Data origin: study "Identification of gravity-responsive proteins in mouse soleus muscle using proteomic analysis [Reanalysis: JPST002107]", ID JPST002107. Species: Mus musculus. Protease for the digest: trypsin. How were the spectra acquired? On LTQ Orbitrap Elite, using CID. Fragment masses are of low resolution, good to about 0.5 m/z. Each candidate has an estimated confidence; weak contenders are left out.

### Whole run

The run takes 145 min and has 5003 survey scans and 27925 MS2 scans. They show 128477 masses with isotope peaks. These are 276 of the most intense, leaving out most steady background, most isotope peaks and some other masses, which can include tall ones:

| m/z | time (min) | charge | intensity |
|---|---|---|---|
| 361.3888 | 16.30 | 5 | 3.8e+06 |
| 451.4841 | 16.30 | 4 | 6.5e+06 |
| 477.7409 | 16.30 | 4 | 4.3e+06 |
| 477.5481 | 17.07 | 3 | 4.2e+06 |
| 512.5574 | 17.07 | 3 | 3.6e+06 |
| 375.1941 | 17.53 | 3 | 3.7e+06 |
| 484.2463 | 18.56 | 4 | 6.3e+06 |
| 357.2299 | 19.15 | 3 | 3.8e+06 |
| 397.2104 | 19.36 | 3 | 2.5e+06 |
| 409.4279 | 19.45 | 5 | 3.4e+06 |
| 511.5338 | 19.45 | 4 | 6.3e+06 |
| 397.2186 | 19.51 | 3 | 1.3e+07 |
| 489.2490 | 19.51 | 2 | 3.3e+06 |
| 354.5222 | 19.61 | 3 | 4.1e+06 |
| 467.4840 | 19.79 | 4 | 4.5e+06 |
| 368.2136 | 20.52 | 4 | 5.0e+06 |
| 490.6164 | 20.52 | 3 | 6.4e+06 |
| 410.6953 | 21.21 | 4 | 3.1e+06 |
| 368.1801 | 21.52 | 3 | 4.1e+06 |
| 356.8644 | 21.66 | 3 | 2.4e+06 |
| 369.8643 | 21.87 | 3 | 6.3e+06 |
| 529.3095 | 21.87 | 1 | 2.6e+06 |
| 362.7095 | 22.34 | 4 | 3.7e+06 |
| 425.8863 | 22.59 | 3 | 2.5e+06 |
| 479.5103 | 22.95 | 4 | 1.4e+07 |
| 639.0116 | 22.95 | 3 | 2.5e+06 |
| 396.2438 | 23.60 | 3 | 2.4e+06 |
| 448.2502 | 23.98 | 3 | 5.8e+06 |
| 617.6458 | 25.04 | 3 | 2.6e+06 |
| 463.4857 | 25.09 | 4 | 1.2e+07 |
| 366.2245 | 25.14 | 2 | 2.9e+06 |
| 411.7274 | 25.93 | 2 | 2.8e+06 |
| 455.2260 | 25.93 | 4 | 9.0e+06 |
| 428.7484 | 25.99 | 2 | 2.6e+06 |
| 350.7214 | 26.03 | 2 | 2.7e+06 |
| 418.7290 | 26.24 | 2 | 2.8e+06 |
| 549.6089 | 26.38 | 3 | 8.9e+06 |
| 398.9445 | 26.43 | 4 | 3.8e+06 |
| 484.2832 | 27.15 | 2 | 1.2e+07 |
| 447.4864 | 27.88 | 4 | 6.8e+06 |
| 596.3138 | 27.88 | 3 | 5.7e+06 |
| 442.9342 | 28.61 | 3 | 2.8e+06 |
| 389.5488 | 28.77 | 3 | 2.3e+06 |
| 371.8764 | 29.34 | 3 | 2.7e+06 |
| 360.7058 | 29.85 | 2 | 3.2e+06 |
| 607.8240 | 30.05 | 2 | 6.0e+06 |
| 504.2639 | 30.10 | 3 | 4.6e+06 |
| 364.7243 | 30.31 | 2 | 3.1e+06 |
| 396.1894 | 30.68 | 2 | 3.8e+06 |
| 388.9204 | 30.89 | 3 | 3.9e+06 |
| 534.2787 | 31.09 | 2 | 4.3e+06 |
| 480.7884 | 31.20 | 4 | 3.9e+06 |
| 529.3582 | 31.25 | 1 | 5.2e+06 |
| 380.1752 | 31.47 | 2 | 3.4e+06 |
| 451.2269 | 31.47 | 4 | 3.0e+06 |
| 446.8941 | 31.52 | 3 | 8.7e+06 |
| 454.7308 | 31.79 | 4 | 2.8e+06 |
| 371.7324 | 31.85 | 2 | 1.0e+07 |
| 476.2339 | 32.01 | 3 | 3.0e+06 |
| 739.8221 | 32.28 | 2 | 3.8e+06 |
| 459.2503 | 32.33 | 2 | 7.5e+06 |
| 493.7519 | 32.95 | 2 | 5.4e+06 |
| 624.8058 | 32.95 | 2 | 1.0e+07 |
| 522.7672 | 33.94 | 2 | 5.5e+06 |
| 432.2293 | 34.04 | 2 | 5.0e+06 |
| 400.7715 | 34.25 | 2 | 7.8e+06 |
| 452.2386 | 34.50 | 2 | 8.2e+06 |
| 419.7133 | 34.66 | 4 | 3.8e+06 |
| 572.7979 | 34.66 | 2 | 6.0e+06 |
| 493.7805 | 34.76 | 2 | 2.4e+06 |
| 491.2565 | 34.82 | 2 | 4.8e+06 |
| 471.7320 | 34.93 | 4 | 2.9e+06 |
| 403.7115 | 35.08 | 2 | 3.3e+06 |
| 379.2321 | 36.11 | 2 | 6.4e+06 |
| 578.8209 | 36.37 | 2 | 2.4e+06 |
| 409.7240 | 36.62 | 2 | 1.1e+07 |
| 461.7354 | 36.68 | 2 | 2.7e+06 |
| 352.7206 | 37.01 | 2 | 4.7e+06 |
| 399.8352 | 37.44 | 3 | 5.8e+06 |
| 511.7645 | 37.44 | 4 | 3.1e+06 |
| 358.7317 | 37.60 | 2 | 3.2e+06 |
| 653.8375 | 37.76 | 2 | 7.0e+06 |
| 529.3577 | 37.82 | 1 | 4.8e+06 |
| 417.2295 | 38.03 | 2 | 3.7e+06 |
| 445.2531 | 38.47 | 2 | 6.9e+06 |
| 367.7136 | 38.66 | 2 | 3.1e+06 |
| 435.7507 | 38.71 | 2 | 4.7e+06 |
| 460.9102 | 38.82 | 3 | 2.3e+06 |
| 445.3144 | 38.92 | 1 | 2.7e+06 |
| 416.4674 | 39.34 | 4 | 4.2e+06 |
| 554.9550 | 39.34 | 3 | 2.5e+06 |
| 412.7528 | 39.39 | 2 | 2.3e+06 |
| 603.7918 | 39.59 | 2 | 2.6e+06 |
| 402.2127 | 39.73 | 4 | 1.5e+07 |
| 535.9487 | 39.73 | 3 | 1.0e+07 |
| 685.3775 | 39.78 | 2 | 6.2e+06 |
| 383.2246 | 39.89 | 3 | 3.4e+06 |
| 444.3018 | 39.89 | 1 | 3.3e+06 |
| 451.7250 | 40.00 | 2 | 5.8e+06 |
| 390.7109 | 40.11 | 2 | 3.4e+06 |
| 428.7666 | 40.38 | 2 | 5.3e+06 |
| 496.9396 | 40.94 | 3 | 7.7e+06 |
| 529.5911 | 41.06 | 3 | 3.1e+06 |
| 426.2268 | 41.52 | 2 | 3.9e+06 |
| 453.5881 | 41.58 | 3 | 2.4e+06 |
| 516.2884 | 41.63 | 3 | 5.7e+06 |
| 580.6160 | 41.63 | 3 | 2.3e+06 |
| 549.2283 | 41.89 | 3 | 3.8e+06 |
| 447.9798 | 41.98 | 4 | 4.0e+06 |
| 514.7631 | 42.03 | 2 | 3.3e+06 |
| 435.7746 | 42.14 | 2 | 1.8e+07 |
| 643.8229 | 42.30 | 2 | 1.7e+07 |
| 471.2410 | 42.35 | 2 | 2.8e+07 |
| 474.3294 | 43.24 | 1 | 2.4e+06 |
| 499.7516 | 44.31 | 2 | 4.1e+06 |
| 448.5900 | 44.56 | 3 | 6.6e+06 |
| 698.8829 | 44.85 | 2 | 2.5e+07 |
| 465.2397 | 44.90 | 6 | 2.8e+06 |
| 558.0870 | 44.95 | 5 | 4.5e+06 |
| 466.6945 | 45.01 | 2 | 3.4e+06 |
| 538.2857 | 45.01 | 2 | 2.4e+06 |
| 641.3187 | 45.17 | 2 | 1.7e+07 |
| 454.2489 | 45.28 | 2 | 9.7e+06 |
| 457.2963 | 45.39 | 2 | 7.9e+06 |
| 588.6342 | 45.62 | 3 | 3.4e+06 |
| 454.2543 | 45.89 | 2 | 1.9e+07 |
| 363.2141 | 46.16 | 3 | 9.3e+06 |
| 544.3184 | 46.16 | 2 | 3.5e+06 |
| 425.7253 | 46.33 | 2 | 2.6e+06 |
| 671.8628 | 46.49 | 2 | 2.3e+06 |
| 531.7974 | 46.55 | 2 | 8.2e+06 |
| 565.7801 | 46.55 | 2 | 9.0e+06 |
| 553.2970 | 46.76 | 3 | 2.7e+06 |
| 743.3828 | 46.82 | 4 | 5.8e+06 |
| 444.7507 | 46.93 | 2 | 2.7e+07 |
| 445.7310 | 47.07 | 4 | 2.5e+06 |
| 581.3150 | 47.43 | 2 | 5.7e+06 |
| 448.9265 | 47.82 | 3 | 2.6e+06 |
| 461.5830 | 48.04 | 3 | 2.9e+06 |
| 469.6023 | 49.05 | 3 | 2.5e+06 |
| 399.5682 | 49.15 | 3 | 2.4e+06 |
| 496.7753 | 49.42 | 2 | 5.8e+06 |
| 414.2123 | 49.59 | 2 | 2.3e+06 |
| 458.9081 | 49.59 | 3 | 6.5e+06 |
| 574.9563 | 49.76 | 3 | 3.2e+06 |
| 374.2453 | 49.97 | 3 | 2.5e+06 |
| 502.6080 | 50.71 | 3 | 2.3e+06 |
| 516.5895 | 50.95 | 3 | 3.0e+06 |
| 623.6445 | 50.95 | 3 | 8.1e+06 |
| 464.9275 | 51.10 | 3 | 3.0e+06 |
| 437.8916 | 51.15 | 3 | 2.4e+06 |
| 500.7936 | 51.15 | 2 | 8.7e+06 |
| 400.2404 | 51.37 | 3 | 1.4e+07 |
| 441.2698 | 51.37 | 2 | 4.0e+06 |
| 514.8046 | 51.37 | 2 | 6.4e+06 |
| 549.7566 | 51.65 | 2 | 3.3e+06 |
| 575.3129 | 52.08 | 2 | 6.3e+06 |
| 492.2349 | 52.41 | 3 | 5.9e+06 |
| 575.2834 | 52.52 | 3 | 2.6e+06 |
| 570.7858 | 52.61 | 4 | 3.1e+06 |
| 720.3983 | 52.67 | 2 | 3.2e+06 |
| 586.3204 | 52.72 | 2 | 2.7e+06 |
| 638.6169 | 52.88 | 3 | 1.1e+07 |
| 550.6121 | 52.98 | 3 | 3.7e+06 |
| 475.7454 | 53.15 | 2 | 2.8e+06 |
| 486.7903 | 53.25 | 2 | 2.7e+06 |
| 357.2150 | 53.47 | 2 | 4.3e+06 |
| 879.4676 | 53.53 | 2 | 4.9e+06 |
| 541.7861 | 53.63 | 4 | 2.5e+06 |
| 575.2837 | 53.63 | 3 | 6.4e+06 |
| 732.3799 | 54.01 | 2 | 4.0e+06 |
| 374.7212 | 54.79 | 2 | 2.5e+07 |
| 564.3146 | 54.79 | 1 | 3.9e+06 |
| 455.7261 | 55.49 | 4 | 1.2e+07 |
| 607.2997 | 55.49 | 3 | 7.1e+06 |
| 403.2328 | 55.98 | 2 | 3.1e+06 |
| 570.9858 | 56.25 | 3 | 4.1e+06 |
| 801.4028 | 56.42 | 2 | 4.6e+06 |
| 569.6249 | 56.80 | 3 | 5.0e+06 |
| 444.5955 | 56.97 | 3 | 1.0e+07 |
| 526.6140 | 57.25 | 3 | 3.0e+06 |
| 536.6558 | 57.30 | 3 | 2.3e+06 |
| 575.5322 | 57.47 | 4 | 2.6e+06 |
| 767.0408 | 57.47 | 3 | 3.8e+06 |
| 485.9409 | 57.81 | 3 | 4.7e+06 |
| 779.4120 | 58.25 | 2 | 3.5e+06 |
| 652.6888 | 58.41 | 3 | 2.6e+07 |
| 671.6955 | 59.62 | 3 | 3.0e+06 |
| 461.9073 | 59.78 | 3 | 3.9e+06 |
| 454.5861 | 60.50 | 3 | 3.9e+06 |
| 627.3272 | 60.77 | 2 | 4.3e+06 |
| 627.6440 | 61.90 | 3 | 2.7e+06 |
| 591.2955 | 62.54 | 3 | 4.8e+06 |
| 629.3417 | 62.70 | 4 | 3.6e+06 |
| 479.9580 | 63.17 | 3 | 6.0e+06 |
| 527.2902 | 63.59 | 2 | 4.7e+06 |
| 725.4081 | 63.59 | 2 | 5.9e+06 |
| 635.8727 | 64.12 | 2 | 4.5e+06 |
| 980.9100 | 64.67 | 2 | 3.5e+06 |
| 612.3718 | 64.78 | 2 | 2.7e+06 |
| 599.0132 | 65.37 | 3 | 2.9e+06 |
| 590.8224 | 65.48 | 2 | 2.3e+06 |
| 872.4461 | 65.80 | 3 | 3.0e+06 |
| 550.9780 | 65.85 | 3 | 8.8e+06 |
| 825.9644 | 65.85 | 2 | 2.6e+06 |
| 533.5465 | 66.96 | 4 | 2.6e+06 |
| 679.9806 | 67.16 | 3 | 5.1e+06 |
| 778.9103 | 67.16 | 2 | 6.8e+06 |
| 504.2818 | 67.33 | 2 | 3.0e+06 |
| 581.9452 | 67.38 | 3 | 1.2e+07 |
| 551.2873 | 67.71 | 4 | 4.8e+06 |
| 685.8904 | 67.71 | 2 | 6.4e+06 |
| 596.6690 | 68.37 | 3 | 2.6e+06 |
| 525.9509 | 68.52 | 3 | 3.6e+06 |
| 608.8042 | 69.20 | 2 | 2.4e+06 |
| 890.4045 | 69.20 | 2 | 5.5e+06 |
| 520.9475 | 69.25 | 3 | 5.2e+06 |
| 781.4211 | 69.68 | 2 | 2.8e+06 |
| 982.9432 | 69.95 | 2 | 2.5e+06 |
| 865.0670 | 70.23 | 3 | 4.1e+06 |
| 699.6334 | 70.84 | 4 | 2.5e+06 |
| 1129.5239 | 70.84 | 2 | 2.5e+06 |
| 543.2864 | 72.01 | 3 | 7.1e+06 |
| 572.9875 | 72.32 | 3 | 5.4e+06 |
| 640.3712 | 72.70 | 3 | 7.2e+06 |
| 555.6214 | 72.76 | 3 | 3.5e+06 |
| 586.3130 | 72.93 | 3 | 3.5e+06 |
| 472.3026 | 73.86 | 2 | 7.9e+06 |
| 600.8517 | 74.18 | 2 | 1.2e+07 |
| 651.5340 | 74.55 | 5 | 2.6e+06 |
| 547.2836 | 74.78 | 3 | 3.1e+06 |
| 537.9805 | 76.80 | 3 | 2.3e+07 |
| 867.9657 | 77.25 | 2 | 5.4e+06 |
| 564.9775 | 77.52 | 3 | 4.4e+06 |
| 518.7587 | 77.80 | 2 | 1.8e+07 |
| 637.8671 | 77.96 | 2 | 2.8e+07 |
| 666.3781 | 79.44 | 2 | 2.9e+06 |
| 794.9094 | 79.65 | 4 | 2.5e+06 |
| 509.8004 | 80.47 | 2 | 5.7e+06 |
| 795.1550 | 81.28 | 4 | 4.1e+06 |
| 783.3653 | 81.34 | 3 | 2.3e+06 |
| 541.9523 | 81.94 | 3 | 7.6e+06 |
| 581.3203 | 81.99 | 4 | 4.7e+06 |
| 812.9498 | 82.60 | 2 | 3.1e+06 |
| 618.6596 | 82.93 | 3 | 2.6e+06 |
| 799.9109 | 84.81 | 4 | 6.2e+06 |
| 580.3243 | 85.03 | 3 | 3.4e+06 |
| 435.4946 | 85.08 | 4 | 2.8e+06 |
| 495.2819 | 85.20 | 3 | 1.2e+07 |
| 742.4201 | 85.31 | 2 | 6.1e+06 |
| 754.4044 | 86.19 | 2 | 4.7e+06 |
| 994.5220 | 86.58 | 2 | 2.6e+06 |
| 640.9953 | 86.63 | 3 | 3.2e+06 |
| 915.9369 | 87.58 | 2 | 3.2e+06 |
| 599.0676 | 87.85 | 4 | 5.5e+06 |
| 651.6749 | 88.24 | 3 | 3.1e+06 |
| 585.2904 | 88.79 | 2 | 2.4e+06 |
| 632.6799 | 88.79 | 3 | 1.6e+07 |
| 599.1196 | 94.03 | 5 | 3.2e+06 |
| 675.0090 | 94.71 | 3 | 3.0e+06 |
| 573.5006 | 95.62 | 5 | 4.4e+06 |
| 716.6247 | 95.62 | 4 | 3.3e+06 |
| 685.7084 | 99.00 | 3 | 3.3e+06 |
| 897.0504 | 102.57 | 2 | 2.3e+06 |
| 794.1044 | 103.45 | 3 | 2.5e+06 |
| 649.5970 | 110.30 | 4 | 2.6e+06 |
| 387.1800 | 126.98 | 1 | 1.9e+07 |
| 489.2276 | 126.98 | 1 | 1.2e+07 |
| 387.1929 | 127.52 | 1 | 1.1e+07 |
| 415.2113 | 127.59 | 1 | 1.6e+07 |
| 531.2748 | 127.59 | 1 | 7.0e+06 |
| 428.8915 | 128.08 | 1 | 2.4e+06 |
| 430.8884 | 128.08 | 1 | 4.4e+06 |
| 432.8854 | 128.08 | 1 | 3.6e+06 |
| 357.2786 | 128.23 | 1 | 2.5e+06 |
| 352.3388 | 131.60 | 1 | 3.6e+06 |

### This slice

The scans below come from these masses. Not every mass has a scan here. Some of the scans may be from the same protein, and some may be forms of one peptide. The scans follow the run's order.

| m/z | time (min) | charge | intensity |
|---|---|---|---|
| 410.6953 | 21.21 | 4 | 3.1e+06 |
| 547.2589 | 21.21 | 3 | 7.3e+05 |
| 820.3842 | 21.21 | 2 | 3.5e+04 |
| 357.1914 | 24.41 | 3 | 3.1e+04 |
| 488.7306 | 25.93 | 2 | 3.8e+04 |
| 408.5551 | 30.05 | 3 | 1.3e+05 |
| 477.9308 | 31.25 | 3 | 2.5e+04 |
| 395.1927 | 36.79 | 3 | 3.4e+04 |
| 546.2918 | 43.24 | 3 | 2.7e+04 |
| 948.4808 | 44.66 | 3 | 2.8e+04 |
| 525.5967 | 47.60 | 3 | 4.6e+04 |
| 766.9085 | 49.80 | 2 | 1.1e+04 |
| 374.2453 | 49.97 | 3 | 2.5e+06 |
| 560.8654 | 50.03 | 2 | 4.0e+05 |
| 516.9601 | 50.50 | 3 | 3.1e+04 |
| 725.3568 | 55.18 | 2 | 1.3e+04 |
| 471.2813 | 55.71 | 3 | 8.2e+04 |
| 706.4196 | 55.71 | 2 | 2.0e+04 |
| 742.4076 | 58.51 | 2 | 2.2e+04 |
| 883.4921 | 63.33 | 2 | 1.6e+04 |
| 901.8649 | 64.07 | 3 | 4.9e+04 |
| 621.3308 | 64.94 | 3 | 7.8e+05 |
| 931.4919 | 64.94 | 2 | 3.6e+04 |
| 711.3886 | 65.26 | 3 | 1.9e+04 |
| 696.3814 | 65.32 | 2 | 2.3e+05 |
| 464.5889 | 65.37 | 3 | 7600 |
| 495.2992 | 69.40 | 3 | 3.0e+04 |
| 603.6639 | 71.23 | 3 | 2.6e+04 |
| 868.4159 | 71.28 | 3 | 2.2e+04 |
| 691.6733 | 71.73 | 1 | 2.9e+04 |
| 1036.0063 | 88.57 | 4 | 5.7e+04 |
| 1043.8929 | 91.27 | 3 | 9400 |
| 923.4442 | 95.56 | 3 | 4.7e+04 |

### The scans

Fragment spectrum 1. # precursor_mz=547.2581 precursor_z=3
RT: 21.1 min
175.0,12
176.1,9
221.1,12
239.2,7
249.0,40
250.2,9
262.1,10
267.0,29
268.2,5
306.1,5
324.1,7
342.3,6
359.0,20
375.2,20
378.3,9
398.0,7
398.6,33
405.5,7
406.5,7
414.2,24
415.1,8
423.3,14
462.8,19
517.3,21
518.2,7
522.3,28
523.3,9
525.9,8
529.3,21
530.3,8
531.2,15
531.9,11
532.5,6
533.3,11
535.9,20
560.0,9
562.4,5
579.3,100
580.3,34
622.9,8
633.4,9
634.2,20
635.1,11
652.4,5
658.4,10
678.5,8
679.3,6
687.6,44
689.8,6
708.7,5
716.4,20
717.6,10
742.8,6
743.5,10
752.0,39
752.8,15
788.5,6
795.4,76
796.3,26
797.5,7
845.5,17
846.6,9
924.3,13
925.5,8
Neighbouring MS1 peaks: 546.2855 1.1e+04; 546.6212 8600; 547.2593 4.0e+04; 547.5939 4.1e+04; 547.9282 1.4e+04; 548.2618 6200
Peak annotations: 175.0 = y(1), 262.1 = y(2), 375.2 = y(3), 522.3 = y(4), 579.3 = y(5), 716.4 = y(6), 359.0 = y(6)^2, 845.5 = y(7), 423.3 = y(7)^2, 622.9 = y(10)^2, 687.6 = y(11)^2, 752.0 = y(12)^2, 267.0 = b(2), 795.4 = b(6), 398.6 = b(6)^2, 924.3 = b(7), 462.8 = b(7)^2, 531.2 = b(8)^2, 560.0 = b(9)^2, 633.4 = b(10)^2, 689.8 = b(11)^2, 535.9 = y(9)-H2O^2, 678.5 = y(11)-H2O^2, 742.8 = y(12)-H2O^2, 249.0 = b(2)-H2O, 239.2 = a(2), 523.3 = y(4)+i, 580.3 = y(5)+i, 796.3 = b(6)+i, 846.6 = y(7)+i, 925.5 = b(7)+i
Proposed sequence: HEERQDEHGFISR - 0.99

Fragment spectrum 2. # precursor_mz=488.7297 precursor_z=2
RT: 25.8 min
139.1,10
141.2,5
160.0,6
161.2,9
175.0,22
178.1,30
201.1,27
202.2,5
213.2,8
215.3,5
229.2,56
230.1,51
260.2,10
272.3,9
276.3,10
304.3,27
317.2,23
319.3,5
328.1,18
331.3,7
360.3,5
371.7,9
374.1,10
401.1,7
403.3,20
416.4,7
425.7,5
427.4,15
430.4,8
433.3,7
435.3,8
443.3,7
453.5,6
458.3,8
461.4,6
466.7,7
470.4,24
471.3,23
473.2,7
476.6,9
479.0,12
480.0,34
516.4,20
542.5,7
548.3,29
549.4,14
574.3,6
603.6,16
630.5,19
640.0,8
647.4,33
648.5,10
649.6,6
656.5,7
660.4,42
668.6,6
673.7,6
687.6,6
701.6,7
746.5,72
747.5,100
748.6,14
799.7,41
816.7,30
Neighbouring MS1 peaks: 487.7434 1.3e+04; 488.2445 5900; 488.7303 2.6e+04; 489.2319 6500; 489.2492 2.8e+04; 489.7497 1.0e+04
Peak annotations: 175.0 = y(1), 660.4 = y(7), 747.5 = y(8), 229.2 = y(2)-NH3, 213.2 = b(3)-NH3, 317.2 = b(4) or y(3), 374.1 = y(4) or y(8)^2, 480.0 = p-H2O^2, 748.6 = y(8)+i
Proposed sequence: GN[+0.9840]GSSQAGAAR - 0.35

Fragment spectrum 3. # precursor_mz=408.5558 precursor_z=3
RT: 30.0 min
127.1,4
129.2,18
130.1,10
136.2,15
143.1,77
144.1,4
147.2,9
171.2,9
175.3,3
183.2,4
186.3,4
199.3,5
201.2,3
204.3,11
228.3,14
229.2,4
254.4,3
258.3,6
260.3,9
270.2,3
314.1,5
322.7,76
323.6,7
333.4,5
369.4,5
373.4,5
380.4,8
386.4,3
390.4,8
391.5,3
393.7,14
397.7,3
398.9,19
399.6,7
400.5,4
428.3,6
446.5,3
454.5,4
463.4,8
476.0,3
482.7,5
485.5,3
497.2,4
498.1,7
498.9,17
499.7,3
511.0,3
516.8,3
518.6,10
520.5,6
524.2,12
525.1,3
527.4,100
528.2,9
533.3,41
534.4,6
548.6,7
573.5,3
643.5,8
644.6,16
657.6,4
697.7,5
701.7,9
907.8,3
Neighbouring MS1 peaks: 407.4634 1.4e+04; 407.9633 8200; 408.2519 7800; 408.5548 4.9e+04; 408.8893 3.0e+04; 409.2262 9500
Peak annotations: 147.2 = y(1), 260.3 = y(2), 199.3 = y(3)^2, 398.9 = y(6)^2, 463.4 = y(7)^2, 498.9 = y(8)^2, 171.2 = b(1), 228.3 = b(2), 428.3 = b(4), 129.2 = y(1)-H2O, 518.6 = y(9)-H2O^2, 143.1 = a(1), 527.4 = b(5) or y(9)^2, 136.2 = immonium Y
Proposed sequence: [+57.0215]-IGAEVYHHLK - 0.90

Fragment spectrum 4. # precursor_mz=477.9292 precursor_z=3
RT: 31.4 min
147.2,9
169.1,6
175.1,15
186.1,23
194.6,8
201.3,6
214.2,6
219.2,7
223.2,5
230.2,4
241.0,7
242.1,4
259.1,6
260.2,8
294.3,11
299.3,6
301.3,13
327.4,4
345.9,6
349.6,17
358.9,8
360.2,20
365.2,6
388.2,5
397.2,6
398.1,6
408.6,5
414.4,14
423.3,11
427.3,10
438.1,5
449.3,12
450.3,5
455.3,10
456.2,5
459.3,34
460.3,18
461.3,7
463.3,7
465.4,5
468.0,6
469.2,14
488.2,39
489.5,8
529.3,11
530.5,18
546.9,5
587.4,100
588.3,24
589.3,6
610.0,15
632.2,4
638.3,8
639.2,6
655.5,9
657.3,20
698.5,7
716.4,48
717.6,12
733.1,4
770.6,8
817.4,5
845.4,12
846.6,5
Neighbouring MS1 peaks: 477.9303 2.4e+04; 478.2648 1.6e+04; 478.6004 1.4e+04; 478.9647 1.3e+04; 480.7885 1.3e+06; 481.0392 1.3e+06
Peak annotations: 175.1 = y(1), 360.2 = y(2), 459.3 = y(3), 230.2 = y(3)^2, 716.4 = y(6), 529.3 = y(9)^2, 638.3 = y(11)^2, 488.2 = b(4), 260.2 = a(2), 294.3 = b(5)^2 or y(5)^2, 358.9 = y(6)^2 or b(6)^2, 414.4 = b(7)-H2O^2 or y(7)-H2O^2, 423.3 = y(7)^2 or b(7)^2, 587.4 = y(5) or b(5), 845.4 = y(7) or b(7), 717.6 = y(6)+i
Proposed sequence: RMSLVEEGAVK[+57.0215]R - 0.90

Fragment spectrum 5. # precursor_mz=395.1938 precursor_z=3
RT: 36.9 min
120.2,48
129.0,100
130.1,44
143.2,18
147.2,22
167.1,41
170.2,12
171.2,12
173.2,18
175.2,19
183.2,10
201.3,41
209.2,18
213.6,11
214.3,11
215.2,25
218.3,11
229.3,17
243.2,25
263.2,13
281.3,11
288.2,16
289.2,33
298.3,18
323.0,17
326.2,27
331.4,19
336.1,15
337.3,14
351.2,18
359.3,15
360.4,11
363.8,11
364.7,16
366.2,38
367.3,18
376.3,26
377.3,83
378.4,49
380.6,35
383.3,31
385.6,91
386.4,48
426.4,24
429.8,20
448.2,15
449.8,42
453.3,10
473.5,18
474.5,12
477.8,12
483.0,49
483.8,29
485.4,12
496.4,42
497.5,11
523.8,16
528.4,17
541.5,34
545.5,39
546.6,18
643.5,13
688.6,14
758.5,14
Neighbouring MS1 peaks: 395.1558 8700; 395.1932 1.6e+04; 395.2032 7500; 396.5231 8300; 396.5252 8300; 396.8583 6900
Peak annotations: 147.2 = y(1), 218.3 = y(2), 289.2 = y(3), 426.4 = y(4), 541.5 = y(5), 688.6 = y(6), 429.8 = y(8)^2, 326.2 = b(2), 383.3 = b(3), 496.4 = b(4), 643.5 = b(5), 758.5 = b(6), 448.2 = b(7)^2, 167.1 = a(1), 298.3 = a(2), 120.2 = immonium F, 497.5 = b(4)+i
Proposed sequence: [+57.0215]-HMGLFDHAAK - 0.50 or HM[+57.0215]GLFDHAAK - 0.10 or H[+57.0215]MGLFDHAAK - 0.10
These differ only in where the modification sits.

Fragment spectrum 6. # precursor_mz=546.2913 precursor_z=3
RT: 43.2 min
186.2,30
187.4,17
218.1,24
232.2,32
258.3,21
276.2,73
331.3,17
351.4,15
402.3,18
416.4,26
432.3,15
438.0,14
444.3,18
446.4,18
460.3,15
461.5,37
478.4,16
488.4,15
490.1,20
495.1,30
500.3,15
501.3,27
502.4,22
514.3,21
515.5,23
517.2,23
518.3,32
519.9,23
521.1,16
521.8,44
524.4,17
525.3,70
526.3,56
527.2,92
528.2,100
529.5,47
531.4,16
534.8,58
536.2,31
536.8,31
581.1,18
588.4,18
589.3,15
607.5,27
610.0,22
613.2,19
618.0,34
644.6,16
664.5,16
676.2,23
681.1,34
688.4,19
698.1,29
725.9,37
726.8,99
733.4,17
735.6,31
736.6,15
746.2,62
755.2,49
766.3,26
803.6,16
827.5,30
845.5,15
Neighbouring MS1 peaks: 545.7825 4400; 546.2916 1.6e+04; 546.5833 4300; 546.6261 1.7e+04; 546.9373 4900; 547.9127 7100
Peak annotations: 218.1 = y(2), 331.3 = y(3), 478.4 = y(4), 607.5 = y(5), 446.4 = y(7)^2, 490.1 = y(8)^2, 726.8 = y(12)^2, 755.2 = y(13)^2, 186.2 = b(2), 402.3 = b(4), 845.5 = b(8), 460.3 = y(4)-H2O, 746.2 = b(13)^2 or b(7)
Proposed sequence: KGSEQESVK[+57.0215]EFLAK - 0.25 or K[+57.0215]GSEQESVKEFLAK - 0.15 or KGSEQE[+57.0215]SVKEFLAK - 0.15 or [+57.0215]-KGSEQESVKEFLAK - 0.10
These differ only in where the modification sits.

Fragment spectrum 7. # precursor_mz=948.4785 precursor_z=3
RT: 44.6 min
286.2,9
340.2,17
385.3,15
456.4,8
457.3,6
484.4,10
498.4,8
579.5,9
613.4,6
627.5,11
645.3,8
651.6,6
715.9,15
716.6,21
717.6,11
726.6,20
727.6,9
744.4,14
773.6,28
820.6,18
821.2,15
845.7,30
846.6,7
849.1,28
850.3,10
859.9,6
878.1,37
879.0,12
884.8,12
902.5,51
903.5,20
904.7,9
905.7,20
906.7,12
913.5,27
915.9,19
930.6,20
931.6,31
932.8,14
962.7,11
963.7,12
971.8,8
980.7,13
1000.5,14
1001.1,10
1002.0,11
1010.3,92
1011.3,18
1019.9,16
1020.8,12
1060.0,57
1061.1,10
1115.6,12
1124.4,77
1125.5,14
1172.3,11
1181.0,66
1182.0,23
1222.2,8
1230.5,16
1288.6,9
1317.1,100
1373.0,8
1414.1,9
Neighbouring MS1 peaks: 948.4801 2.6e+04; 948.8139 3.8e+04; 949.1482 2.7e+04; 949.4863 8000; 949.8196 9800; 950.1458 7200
Peak annotations: 579.5 = y(5), 773.6 = y(6), 902.5 = y(7), 651.6 = y(10)^2, 849.1 = y(13)^2, 1010.3 = y(16)^2, 1060.0 = y(17)^2, 1124.4 = y(18)^2, 1181.0 = y(19)^2, 1230.5 = y(20)^2, 878.1 = y(22)^3, 1373.0 = y(23)^2, 915.9 = y(23)^3, 385.3 = b(4), 484.4 = b(5), 726.6 = b(7), 962.7 = b(9), 1019.9 = b(10), 1414.1 = b(13), 971.8 = b(17)^2, 1000.5 = y(8)-NH3, 727.6 = b(7)+i, 903.5 = y(7)+i, 1020.8 = b(10)+i
Proposed sequence: VLGDVIEVHGKHEERQDEH[+57.0215]GFISR - 0.45 or VLGDVIEVHGKHEERQDE[+57.0215]HGFISR - 0.15
These differ only in where the modification sits.

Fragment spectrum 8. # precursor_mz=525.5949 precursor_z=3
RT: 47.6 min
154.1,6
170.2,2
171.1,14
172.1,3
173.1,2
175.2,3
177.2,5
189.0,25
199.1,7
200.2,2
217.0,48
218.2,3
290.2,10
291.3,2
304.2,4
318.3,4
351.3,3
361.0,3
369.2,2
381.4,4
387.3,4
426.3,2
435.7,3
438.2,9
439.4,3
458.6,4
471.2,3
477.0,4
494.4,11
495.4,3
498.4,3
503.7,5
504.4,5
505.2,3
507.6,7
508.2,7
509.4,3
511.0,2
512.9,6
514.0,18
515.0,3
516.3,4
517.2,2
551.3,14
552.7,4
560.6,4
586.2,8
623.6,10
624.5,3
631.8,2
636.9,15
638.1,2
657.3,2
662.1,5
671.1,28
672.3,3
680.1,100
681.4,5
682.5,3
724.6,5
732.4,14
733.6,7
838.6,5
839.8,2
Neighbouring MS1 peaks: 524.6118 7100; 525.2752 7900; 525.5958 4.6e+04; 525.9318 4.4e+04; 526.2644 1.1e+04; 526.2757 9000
Peak annotations: 381.4 = y(3), 494.4 = y(4), 623.6 = y(5), 724.6 = y(6), 838.6 = y(7), 586.2 = y(9)^2, 680.1 = y(11)^2, 217.0 = b(2), 304.2 = b(3), 671.1 = y(11)-H2O^2, 495.4 = y(4)+i, 624.5 = y(5)+i, 839.8 = y(7)+i
Proposed sequence: SESTFK[+57.0215]NTEISFK - 0.90

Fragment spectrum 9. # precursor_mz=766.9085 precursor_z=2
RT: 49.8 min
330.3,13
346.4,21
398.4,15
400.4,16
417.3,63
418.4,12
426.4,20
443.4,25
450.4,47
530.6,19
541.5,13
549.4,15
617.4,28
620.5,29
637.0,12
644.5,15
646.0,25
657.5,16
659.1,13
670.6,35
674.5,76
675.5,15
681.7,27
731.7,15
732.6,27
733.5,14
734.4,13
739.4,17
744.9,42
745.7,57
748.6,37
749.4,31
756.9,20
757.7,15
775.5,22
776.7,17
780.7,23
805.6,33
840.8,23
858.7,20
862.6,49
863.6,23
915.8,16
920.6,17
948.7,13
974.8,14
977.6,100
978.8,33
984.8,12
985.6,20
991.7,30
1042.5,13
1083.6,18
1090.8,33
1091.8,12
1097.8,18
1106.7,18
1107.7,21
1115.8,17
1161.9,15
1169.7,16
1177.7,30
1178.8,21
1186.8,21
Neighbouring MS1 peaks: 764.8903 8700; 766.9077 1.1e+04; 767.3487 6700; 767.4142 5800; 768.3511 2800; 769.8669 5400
Peak annotations: 450.4 = y(4), 549.4 = y(5), 620.5 = y(6), 805.6 = y(7), 920.6 = y(8), 977.6 = y(9), 1090.8 = y(10), 1161.9 = y(11), 646.0 = y(12)^2, 443.4 = b(4), 1083.6 = b(10), 978.8 = y(9)+i, 1091.8 = y(10)+i
Proposed sequence: IEEALGDK[+57.0215]AVFAGR - 0.35 or IEEALGD[+57.0215]KAVFAGR - 0.30 or [+57.0215]-IEEALGDKAVFAGR - 0.05
These differ only in where the modification sits.

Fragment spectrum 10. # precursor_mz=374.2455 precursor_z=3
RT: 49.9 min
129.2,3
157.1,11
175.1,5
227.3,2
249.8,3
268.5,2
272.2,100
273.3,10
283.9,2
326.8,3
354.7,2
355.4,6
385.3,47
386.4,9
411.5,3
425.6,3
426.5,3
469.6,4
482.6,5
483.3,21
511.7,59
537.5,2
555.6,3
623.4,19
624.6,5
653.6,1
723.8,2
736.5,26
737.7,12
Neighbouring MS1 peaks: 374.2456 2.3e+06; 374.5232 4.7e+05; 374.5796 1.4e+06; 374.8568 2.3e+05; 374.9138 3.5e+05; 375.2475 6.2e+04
Peak annotations: 175.1 = y(1), 272.2 = y(2), 385.3 = y(3), 249.8 = y(4)^2, 326.8 = y(6)^2, 426.5 = y(8)^2, 483.3 = y(9)^2, 511.7 = y(10)^2, 157.1 = b(2), 283.9 = b(6)^2, 623.4 = b(7), 736.5 = b(8), 425.6 = b(9)^2, 129.2 = a(2), 386.4 = y(3)+i, 624.6 = b(7)+i
Proposed sequence: VGLKAPGIIPR - 0.99

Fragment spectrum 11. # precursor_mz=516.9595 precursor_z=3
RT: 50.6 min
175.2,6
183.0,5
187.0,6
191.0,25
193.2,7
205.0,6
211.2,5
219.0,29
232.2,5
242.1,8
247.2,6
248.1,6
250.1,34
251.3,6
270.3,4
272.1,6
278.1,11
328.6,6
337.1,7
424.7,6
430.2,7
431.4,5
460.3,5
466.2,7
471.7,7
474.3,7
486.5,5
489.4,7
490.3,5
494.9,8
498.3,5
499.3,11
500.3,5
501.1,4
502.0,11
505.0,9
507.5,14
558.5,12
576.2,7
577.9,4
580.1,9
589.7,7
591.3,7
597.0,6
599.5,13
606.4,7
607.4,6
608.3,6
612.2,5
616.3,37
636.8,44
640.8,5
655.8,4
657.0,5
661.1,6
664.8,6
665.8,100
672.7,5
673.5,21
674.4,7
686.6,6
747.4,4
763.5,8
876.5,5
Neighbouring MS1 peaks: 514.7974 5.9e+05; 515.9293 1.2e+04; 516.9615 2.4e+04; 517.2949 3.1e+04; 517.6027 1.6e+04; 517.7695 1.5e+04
Peak annotations: 489.4 = y(4), 673.5 = y(6), 580.1 = y(10)^2, 636.8 = y(11)^2, 278.1 = b(2), 747.4 = b(6), 876.5 = b(7), 616.3 = b(5)-H2O, 250.1 = a(2), 674.4 = y(6)+i
Proposed sequence: [+57.0215]-GYLDKLEPSKITK - 0.45 or GYLDK[+57.0215]LEPSKITK - 0.10 or GYLDKLE[+57.0215]PSKITK - 0.10
These differ only in where the modification sits.

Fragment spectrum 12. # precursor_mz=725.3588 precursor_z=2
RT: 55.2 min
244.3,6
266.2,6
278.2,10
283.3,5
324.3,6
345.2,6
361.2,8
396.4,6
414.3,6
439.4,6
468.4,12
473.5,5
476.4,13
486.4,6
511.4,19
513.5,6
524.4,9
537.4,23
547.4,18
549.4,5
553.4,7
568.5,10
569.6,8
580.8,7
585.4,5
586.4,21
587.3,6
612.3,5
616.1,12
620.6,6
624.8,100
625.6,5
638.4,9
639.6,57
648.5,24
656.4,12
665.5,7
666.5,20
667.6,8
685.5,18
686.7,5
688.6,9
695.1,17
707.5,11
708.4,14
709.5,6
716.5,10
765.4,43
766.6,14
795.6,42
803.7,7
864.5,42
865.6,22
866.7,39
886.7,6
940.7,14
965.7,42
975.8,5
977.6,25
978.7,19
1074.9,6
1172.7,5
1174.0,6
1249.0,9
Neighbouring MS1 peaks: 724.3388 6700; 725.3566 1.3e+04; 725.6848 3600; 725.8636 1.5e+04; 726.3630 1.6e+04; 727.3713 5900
Peak annotations: 278.2 = y(2), 537.4 = y(4), 666.5 = y(5), 765.4 = y(6), 864.5 = y(7), 977.6 = y(8), 553.4 = y(9)^2, 639.6 = y(11)^2, 345.2 = b(3), 586.4 = b(5), 685.5 = b(6), 1172.7 = b(10), 568.5 = b(5)-H2O, 716.5 = p-H2O^2, 587.3 = b(5)+i, 686.7 = b(6)+i, 766.6 = y(6)+i, 865.6 = y(7)+i, 978.7 = y(8)+i
Proposed sequence: [+57.0215]-DGDKLVVEC[+57.0215]VMK - 0.55 or D[+57.0215]GDKLVVEC[+57.0215]VMK - 0.15 or DGD[+57.0215]KLVVEC[+57.0215]VMK - 0.05
These differ only in where the modification sits.

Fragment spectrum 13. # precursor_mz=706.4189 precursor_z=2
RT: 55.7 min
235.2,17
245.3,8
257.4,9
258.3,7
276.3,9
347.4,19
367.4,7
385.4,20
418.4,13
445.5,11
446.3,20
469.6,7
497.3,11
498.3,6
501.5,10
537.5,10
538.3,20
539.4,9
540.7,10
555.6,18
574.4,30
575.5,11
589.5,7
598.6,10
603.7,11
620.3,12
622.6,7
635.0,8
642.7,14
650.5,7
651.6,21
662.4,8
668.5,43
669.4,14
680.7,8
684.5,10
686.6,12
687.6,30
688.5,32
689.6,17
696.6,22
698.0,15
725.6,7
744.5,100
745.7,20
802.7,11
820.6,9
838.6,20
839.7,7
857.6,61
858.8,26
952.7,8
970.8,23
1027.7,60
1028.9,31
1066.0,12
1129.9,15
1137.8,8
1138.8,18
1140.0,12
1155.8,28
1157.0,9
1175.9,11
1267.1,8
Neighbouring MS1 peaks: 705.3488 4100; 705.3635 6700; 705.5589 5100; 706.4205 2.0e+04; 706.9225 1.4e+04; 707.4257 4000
Peak annotations: 276.3 = y(2), 347.4 = y(3), 574.4 = y(5), 687.6 = y(6), 744.5 = y(7), 857.6 = y(8), 970.8 = y(9), 1027.7 = y(10), 1155.8 = y(11), 642.7 = y(12)^2, 257.4 = b(3), 385.4 = b(4), 555.6 = b(6), 668.5 = b(7), 725.6 = b(8), 838.6 = b(9), 1137.8 = y(11)-H2O, 367.4 = b(4)-H2O, 537.5 = b(6)-H2O, 538.3 = b(6)-NH3, 650.5 = b(7)-H2O, 651.6 = b(7)-NH3, 820.6 = b(9)-H2O, 539.4 = b(6)-NH3+i, 575.5 = y(5)+i, 669.4 = b(7)+i, 745.7 = y(7)+i, 1028.9 = y(10)+i
Proposed sequence: AGKQGLLGINIAEK - 0.99

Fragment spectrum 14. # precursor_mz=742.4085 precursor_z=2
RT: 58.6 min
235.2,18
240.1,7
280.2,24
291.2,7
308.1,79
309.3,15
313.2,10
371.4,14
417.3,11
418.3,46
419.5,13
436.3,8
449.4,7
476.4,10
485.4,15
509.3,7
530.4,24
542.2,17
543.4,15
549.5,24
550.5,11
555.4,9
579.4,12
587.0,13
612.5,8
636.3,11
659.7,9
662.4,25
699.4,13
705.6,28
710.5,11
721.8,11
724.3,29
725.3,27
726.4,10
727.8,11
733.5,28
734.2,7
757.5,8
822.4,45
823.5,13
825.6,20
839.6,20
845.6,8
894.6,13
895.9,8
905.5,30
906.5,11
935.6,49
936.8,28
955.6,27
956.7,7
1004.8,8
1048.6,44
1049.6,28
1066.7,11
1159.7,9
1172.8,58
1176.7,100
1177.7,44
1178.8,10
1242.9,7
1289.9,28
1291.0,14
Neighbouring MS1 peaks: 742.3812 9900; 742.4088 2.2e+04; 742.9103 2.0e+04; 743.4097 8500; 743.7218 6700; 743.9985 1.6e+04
Peak annotations: 417.3 = y(3), 530.4 = y(4), 822.4 = y(6), 935.6 = y(7), 1048.6 = y(8), 1176.7 = y(9), 1289.9 = y(10), 308.1 = b(2), 436.3 = b(3), 549.5 = b(4), 662.4 = b(5), 825.6 = b(6), 1159.7 = y(9)-NH3, 291.2 = b(2)-NH3, 418.3 = b(3)-H2O, 280.2 = a(2), 733.5 = p-H2O^2, 419.5 = b(3)-H2O+i, 550.5 = b(4)+i, 823.5 = y(6)+i, 936.8 = y(7)+i, 1177.7 = y(9)+i, 1291.0 = y(10)+i
Proposed sequence: H[+57.0215]LQIIYEINQR - 0.55 or [+57.0215]-HLQIIYEINQR - 0.30
These differ only in where the modification sits.

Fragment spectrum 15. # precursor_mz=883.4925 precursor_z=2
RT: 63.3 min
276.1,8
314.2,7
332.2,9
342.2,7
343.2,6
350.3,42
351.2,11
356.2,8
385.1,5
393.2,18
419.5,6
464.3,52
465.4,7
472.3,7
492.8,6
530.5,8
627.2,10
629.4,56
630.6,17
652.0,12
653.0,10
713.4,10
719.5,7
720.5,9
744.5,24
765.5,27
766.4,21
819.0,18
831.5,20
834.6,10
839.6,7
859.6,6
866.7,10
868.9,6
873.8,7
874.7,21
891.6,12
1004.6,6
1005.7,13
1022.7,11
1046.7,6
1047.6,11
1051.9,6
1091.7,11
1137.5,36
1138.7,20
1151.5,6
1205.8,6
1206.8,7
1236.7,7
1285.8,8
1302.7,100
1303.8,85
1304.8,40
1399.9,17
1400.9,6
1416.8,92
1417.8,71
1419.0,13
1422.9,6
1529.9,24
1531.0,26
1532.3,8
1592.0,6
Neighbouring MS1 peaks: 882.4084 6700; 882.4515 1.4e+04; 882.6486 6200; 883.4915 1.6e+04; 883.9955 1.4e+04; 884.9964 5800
Peak annotations: 530.5 = y(4), 629.4 = y(5), 744.5 = y(6), 891.6 = y(7), 1091.7 = y(9), 1205.8 = y(10), 1302.7 = y(11), 652.0 = y(11)^2, 1416.8 = y(12), 1529.9 = y(13), 765.5 = y(13)^2, 350.3 = b(3), 464.3 = b(4), 1022.7 = b(9), 1137.5 = b(10), 1236.7 = b(11), 1592.0 = b(14), 1285.8 = y(11)-NH3, 332.2 = b(3)-H2O, 874.7 = p-H2O^2, 351.2 = b(3)+i, 465.4 = b(4)+i, 1138.7 = b(10)+i, 1303.8 = y(11)+i, 1417.8 = y(12)+i, 1531.0 = y(13)+i
Proposed sequence: VHINPNSLFDVQVKR - 0.99

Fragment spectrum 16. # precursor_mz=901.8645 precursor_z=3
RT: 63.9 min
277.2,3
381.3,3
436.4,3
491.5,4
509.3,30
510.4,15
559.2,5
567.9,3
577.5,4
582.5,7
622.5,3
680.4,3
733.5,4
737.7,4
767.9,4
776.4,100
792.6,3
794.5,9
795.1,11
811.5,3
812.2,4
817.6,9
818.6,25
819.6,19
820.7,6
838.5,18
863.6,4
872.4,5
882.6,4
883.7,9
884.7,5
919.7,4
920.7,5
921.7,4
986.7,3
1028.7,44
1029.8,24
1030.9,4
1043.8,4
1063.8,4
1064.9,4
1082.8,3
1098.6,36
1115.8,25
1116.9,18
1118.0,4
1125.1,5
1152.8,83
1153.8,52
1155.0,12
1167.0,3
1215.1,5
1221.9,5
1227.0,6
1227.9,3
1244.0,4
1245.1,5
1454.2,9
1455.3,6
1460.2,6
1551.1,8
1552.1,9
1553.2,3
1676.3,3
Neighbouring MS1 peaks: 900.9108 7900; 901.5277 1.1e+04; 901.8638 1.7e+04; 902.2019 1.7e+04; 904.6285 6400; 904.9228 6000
Peak annotations: 509.3 = y(4), 622.5 = y(5), 818.6 = y(7), 1028.7 = y(9), 1115.8 = y(10), 1551.1 = y(14), 776.4 = y(14)^2, 582.5 = b(5), 792.6 = b(7), 1152.8 = b(11), 794.5 = b(15)^2, 1063.8 = b(10)-H2O, 1029.8 = y(9)+i, 1116.9 = y(10)+i, 1153.8 = b(11)+i, 1552.1 = y(14)+i
Proposed sequence: SKRPIPISTTAPPIQSPLPVIPHQK selected as M+1 - 0.40 or SKRPIPISTTAPPIQ[+0.9840]SPLPVIPHQK - 0.35

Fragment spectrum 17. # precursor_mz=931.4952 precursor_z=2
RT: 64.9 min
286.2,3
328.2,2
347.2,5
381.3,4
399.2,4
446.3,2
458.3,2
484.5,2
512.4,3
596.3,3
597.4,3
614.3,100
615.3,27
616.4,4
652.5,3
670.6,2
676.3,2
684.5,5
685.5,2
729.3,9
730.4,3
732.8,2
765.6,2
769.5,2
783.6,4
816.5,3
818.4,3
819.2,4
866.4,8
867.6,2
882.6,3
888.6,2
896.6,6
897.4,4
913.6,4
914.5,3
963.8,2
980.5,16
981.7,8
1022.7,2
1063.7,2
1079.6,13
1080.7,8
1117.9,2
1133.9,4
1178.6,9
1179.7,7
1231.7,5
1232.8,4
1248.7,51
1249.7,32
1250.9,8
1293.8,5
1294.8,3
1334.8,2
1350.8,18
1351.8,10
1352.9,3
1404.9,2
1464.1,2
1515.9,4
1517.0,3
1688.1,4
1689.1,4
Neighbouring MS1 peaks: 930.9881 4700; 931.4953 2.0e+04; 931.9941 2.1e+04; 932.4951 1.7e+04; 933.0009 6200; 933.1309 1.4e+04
Peak annotations: 347.2 = y(3), 446.3 = y(4), 614.3 = y(6), 729.3 = y(7), 866.4 = y(8), 980.5 = y(9), 1079.6 = y(10), 1178.6 = y(11), 1293.8 = y(12), 1350.8 = y(13), 328.2 = b(3), 399.2 = b(4), 512.4 = b(5), 684.5 = b(7), 783.6 = b(8), 882.6 = b(9), 1248.7 = b(12), 1515.9 = b(15), 596.3 = y(6)-H2O, 597.4 = y(6)-NH3, 381.3 = b(4)-H2O, 765.6 = b(8)-H2O, 1231.7 = b(12)-NH3, 484.5 = a(5), 615.3 = y(6)+i, 685.5 = b(7)+i, 730.4 = y(7)+i, 981.7 = y(9)+i, 1080.7 = y(10)+i, 1179.7 = y(11)+i, 1232.8 = b(12)-NH3+i, 1249.7 = b(12)+i, 1294.8 = y(12)+i, 1351.8 = y(13)+i, 1517.0 = b(15)+i
Proposed sequence: LITAIGDVVNHDPAVGDR - 0.99

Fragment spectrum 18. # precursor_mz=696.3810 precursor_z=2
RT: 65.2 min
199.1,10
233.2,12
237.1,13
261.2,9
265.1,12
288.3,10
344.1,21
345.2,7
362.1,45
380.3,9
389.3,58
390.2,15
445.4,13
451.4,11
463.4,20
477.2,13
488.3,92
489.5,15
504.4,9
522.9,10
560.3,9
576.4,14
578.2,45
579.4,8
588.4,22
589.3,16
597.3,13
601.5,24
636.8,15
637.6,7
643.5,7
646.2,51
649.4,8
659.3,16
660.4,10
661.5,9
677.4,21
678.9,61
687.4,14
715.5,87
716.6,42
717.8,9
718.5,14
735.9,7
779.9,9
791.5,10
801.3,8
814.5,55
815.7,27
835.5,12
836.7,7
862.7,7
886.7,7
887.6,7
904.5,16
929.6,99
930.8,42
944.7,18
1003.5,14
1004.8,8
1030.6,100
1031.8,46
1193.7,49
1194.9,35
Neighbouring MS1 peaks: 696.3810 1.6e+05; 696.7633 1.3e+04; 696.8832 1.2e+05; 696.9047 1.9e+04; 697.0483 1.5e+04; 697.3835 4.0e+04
Peak annotations: 288.3 = y(2), 389.3 = y(3), 488.3 = y(4), 601.5 = y(5), 715.5 = y(6), 814.5 = y(7), 929.6 = y(8), 1030.6 = y(9), 1193.7 = y(10), 597.3 = y(10)^2, 646.2 = y(11)^2, 199.1 = b(2), 362.1 = b(3), 463.4 = b(4), 578.2 = b(5), 677.4 = b(6), 791.5 = b(7), 904.5 = b(8), 1003.5 = b(9), 344.1 = b(3)-H2O, 560.3 = b(5)-H2O, 659.3 = b(6)-H2O, 887.6 = b(8)-NH3, 649.4 = a(6), 687.4 = p-H2O^2, 390.2 = y(3)+i, 489.5 = y(4)+i, 579.4 = b(5)+i, 716.6 = y(6)+i, 815.7 = y(7)+i, 930.8 = y(8)+i, 1031.8 = y(9)+i, 1194.9 = y(10)+i
Proposed sequence: TPYTDVNIVTIR - 0.99

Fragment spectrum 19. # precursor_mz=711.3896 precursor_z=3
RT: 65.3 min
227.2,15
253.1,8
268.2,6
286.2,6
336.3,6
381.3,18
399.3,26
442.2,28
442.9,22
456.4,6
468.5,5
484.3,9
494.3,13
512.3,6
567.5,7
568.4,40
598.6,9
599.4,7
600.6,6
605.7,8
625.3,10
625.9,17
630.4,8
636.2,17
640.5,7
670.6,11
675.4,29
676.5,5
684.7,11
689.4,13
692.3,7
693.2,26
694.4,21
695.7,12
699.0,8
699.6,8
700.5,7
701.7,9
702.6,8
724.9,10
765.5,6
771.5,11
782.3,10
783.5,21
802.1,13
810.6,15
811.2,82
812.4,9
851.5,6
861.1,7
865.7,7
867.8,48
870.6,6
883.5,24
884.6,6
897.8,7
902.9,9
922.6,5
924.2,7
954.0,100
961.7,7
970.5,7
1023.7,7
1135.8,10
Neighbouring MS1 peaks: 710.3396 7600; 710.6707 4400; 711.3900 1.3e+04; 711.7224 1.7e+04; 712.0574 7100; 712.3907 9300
Against scan 17, the neutral mass is about 270.17 Da heavier. The peaks in common include that scan's b(4), b(5) and b(8).
Peak annotations: 883.5 = y(8), 675.4 = y(12)^2, 724.9 = y(13)^2, 782.3 = y(14)^2, 811.2 = y(15)^2, 867.8 = y(16)^2, 902.9 = y(17)^2, 636.2 = y(18)^3, 227.2 = b(2), 399.3 = b(4), 512.3 = b(5), 783.5 = b(8), 802.1 = y(15)-H2O^2, 381.3 = b(4)-H2O, 765.5 = b(8)-H2O, 970.5 = b(19)-H2O^2, 442.2 = y(8)^2 or b(9)^2, 884.6 = y(8)+i
Proposed sequence: LITAIGDVVN[+0.9840]HDPAVGDRLR - 0.90

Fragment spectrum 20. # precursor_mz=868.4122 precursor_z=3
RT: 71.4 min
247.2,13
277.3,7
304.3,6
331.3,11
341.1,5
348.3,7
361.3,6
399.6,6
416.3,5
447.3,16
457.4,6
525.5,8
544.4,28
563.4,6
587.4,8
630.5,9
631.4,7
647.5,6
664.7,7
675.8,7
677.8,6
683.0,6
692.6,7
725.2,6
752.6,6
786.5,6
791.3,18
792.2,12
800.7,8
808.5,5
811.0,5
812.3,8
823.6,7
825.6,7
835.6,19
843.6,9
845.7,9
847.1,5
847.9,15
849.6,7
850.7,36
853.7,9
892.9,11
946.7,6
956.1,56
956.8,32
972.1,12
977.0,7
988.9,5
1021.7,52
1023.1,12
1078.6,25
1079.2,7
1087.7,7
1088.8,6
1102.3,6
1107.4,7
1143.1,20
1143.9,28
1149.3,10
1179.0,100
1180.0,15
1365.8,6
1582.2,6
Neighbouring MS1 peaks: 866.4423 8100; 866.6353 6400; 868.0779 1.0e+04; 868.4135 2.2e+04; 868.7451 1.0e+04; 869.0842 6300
Peak annotations: 331.3 = y(3), 845.7 = y(8), 946.7 = y(9), 683.0 = y(13)^2, 791.3 = y(15)^2, 847.9 = y(16)^2, 956.1 = y(18)^2, 1021.7 = y(19)^2, 1078.6 = y(20)^2, 1143.1 = y(21)^2, 247.2 = b(2), 447.3 = b(4)
Proposed sequence: VFAENMC[+57.0215]GLSEDATMTKESAVIAK selected as M+1 - 0.45

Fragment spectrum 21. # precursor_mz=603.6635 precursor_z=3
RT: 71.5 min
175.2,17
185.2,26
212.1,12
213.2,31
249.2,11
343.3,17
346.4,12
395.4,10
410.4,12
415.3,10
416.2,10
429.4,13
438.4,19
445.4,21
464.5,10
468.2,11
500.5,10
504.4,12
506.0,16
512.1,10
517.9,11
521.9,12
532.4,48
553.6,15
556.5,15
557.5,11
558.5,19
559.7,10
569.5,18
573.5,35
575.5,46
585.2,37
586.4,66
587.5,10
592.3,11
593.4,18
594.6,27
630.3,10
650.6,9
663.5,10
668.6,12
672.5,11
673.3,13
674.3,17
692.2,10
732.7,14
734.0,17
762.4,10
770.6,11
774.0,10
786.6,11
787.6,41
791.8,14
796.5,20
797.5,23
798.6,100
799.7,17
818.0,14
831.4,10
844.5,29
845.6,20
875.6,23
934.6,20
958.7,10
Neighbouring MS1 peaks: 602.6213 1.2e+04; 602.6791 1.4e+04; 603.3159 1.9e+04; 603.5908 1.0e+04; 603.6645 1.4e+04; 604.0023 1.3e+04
Compared with scan 15, this peptide measures about 43.00 Da heavier. Shifted by that mass: scan 15's y(4) to 573.5, y(5) to 672.5, y(6) to 787.6, y(7) to 934.6.
Peak annotations: 175.2 = y(1), 346.4 = y(2), 445.4 = y(3), 573.5 = y(4), 672.5 = y(5), 787.6 = y(6), 934.6 = y(7), 762.4 = b(7), 875.6 = b(8), 438.4 = b(8)^2, 512.1 = b(9)^2, 569.5 = b(10)^2, 732.7 = b(13)^2, 818.0 = b(14)^2, 556.5 = y(4)-NH3
Proposed sequence: VHINPNSLFDVQVK[+43.0058]R - 0.90

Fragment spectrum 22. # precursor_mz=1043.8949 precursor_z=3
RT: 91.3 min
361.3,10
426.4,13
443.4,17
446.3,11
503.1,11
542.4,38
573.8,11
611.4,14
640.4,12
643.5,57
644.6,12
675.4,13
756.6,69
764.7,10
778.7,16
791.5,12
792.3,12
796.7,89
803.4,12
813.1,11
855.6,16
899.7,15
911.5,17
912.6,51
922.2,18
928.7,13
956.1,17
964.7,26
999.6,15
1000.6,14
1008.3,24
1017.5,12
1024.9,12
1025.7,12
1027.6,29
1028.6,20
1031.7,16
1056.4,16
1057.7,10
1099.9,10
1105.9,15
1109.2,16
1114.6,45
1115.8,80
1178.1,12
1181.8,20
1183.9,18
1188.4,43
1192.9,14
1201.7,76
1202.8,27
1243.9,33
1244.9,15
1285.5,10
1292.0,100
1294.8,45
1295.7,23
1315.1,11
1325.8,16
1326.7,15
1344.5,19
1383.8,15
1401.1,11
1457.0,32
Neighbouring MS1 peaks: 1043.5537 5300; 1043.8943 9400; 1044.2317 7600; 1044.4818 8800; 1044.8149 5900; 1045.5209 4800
Peak annotations: 443.4 = y(4), 542.4 = y(5), 643.5 = y(6), 756.6 = y(7), 855.6 = y(8), 912.6 = y(9), 1027.6 = y(10), 1114.6 = y(11), 1201.7 = y(12), 1294.8 = b(24)^2, 1344.5 = b(25)^2, 426.4 = y(4)-NH3, 899.7 = b(16)-H2O^2, 956.1 = b(17)-H2O^2, 644.6 = y(6)+i, 1028.6 = y(10)+i, 1202.8 = y(12)+i
Proposed sequence: K[+58.0055]YRIPADVDPLTITSSLSSDGVLTVNGPR - 0.30

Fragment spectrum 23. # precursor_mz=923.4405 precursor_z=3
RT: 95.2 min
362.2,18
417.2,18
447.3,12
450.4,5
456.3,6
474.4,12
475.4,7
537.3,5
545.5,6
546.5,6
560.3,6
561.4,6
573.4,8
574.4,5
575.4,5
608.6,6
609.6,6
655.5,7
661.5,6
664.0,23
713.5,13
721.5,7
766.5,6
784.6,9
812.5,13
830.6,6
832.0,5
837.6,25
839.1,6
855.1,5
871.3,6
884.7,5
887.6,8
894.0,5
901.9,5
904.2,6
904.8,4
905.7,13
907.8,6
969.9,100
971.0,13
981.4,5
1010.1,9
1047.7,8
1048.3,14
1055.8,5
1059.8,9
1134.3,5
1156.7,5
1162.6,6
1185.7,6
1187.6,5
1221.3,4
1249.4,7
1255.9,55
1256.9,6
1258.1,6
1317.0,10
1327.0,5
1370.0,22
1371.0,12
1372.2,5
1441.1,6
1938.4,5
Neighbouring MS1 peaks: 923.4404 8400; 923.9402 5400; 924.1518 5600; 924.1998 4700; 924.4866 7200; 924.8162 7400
Peak annotations: 664.0 = y(10)^2, 969.9 = y(16)^2, 1048.3 = y(18)^2, 1134.3 = y(20)^2, 1255.9 = y(22)^2, 812.5 = b(8)-H2O
Proposed sequence: EQPFGDGVPLDGDDPEHIQ[+0.9840]WIFQK - 0.30 or EQPFGDGVPLDGDDPEHIQWIFQ[+0.9840]K - 0.20 or EQPFGDGVPLDGDDPEHIQWIFQK selected as M+1 - 0.15

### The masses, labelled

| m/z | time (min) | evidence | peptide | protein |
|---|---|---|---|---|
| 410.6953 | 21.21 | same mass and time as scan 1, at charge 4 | HEERQDEHGFISR | Cryab |
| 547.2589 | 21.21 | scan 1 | HEERQDEHGFISR | Cryab |
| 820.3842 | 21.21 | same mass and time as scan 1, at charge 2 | HEERQDEHGFISR | Cryab |
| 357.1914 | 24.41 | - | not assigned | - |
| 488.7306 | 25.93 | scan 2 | GN[+0.9840]GSSQAGAAR (only a guess) | Rab21, if the peptide is right |
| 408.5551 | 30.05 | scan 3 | [+57.0215]-IGAEVYHHLK | Eno3 |
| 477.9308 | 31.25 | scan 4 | RMSLVEEGAVK[+57.0215]R | Pygm |
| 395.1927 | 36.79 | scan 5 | [+57.0215]-HMGLFDHAAK (uncertain) | Idh3a, if the peptide is right |
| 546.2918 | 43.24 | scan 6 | KGSEQESVK[+57.0215]EFLAK (only a guess) | Prkaca, if the peptide is right |
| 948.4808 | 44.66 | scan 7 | VLGDVIEVHGKHEERQDEH[+57.0215]GFISR (only a guess) | Cryab, if the peptide is right |
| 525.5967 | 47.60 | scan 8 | SESTFK[+57.0215]NTEISFK | Fabp4 |
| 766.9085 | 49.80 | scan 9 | IEEALGDK[+57.0215]AVFAGR (only a guess) | Eno3, if the peptide is right |
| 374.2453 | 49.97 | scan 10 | VGLKAPGIIPR | Atp5f1a |
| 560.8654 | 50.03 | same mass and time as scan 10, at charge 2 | VGLKAPGIIPR | Atp5f1a |
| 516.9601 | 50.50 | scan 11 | [+57.0215]-GYLDKLEPSKITK (only a guess) | Atp5f1a, if the peptide is right |
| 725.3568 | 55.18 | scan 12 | [+57.0215]-DGDKLVVEC[+57.0215]VMK (uncertain) | Fabp4, if the peptide is right |
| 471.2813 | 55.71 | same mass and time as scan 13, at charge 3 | AGKQGLLGINIAEK | Acadl |
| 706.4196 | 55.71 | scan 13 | AGKQGLLGINIAEK | Acadl |
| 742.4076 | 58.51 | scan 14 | H[+57.0215]LQIIYEINQR (site uncertain) | Pygm |
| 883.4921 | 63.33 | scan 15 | VHINPNSLFDVQVKR | Pygm |
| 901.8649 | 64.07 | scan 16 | SKRPIPISTTAPPIQSPLPVIPHQK selected as M+1 (only a guess) | Ldb3, if the peptide is right |
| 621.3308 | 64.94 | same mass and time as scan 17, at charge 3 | LITAIGDVVNHDPAVGDR | Pygm |
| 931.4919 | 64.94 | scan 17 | LITAIGDVVNHDPAVGDR | Pygm |
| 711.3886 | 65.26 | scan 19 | LITAIGDVVN[+0.9840]HDPAVGDRLR | Pygm |
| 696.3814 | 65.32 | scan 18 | TPYTDVNIVTIR | Idh3a |
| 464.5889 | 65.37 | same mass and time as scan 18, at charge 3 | TPYTDVNIVTIR | Idh3a |
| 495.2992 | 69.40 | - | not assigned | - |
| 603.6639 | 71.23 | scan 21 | VHINPNSLFDVQVK[+43.0058]R | Pygm |
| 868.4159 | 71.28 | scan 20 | VFAENMC[+57.0215]GLSEDATMTKESAVIAK selected as M+1 (only a guess) | Mybpc1, if the peptide is right |
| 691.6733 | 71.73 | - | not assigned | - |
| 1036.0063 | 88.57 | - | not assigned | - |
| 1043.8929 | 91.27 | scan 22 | K[+58.0055]YRIPADVDPLTITSSLSSDGVLTVNGPR (only a guess) | Cryab, if the peptide is right |
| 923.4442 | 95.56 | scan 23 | EQPFGDGVPLDGDDPEHIQ[+0.9840]WIFQK (only a guess) | Uba3, if the peptide is right |

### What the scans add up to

- Scans 4, 14, 15, 17, 19 and 21: 5 peptides of Glycogen phosphorylase, muscle form (Pygm, Q9WUB3). These scans cover residues 400-410, 428-439, 556-570 and 623-642 of its 842 residues.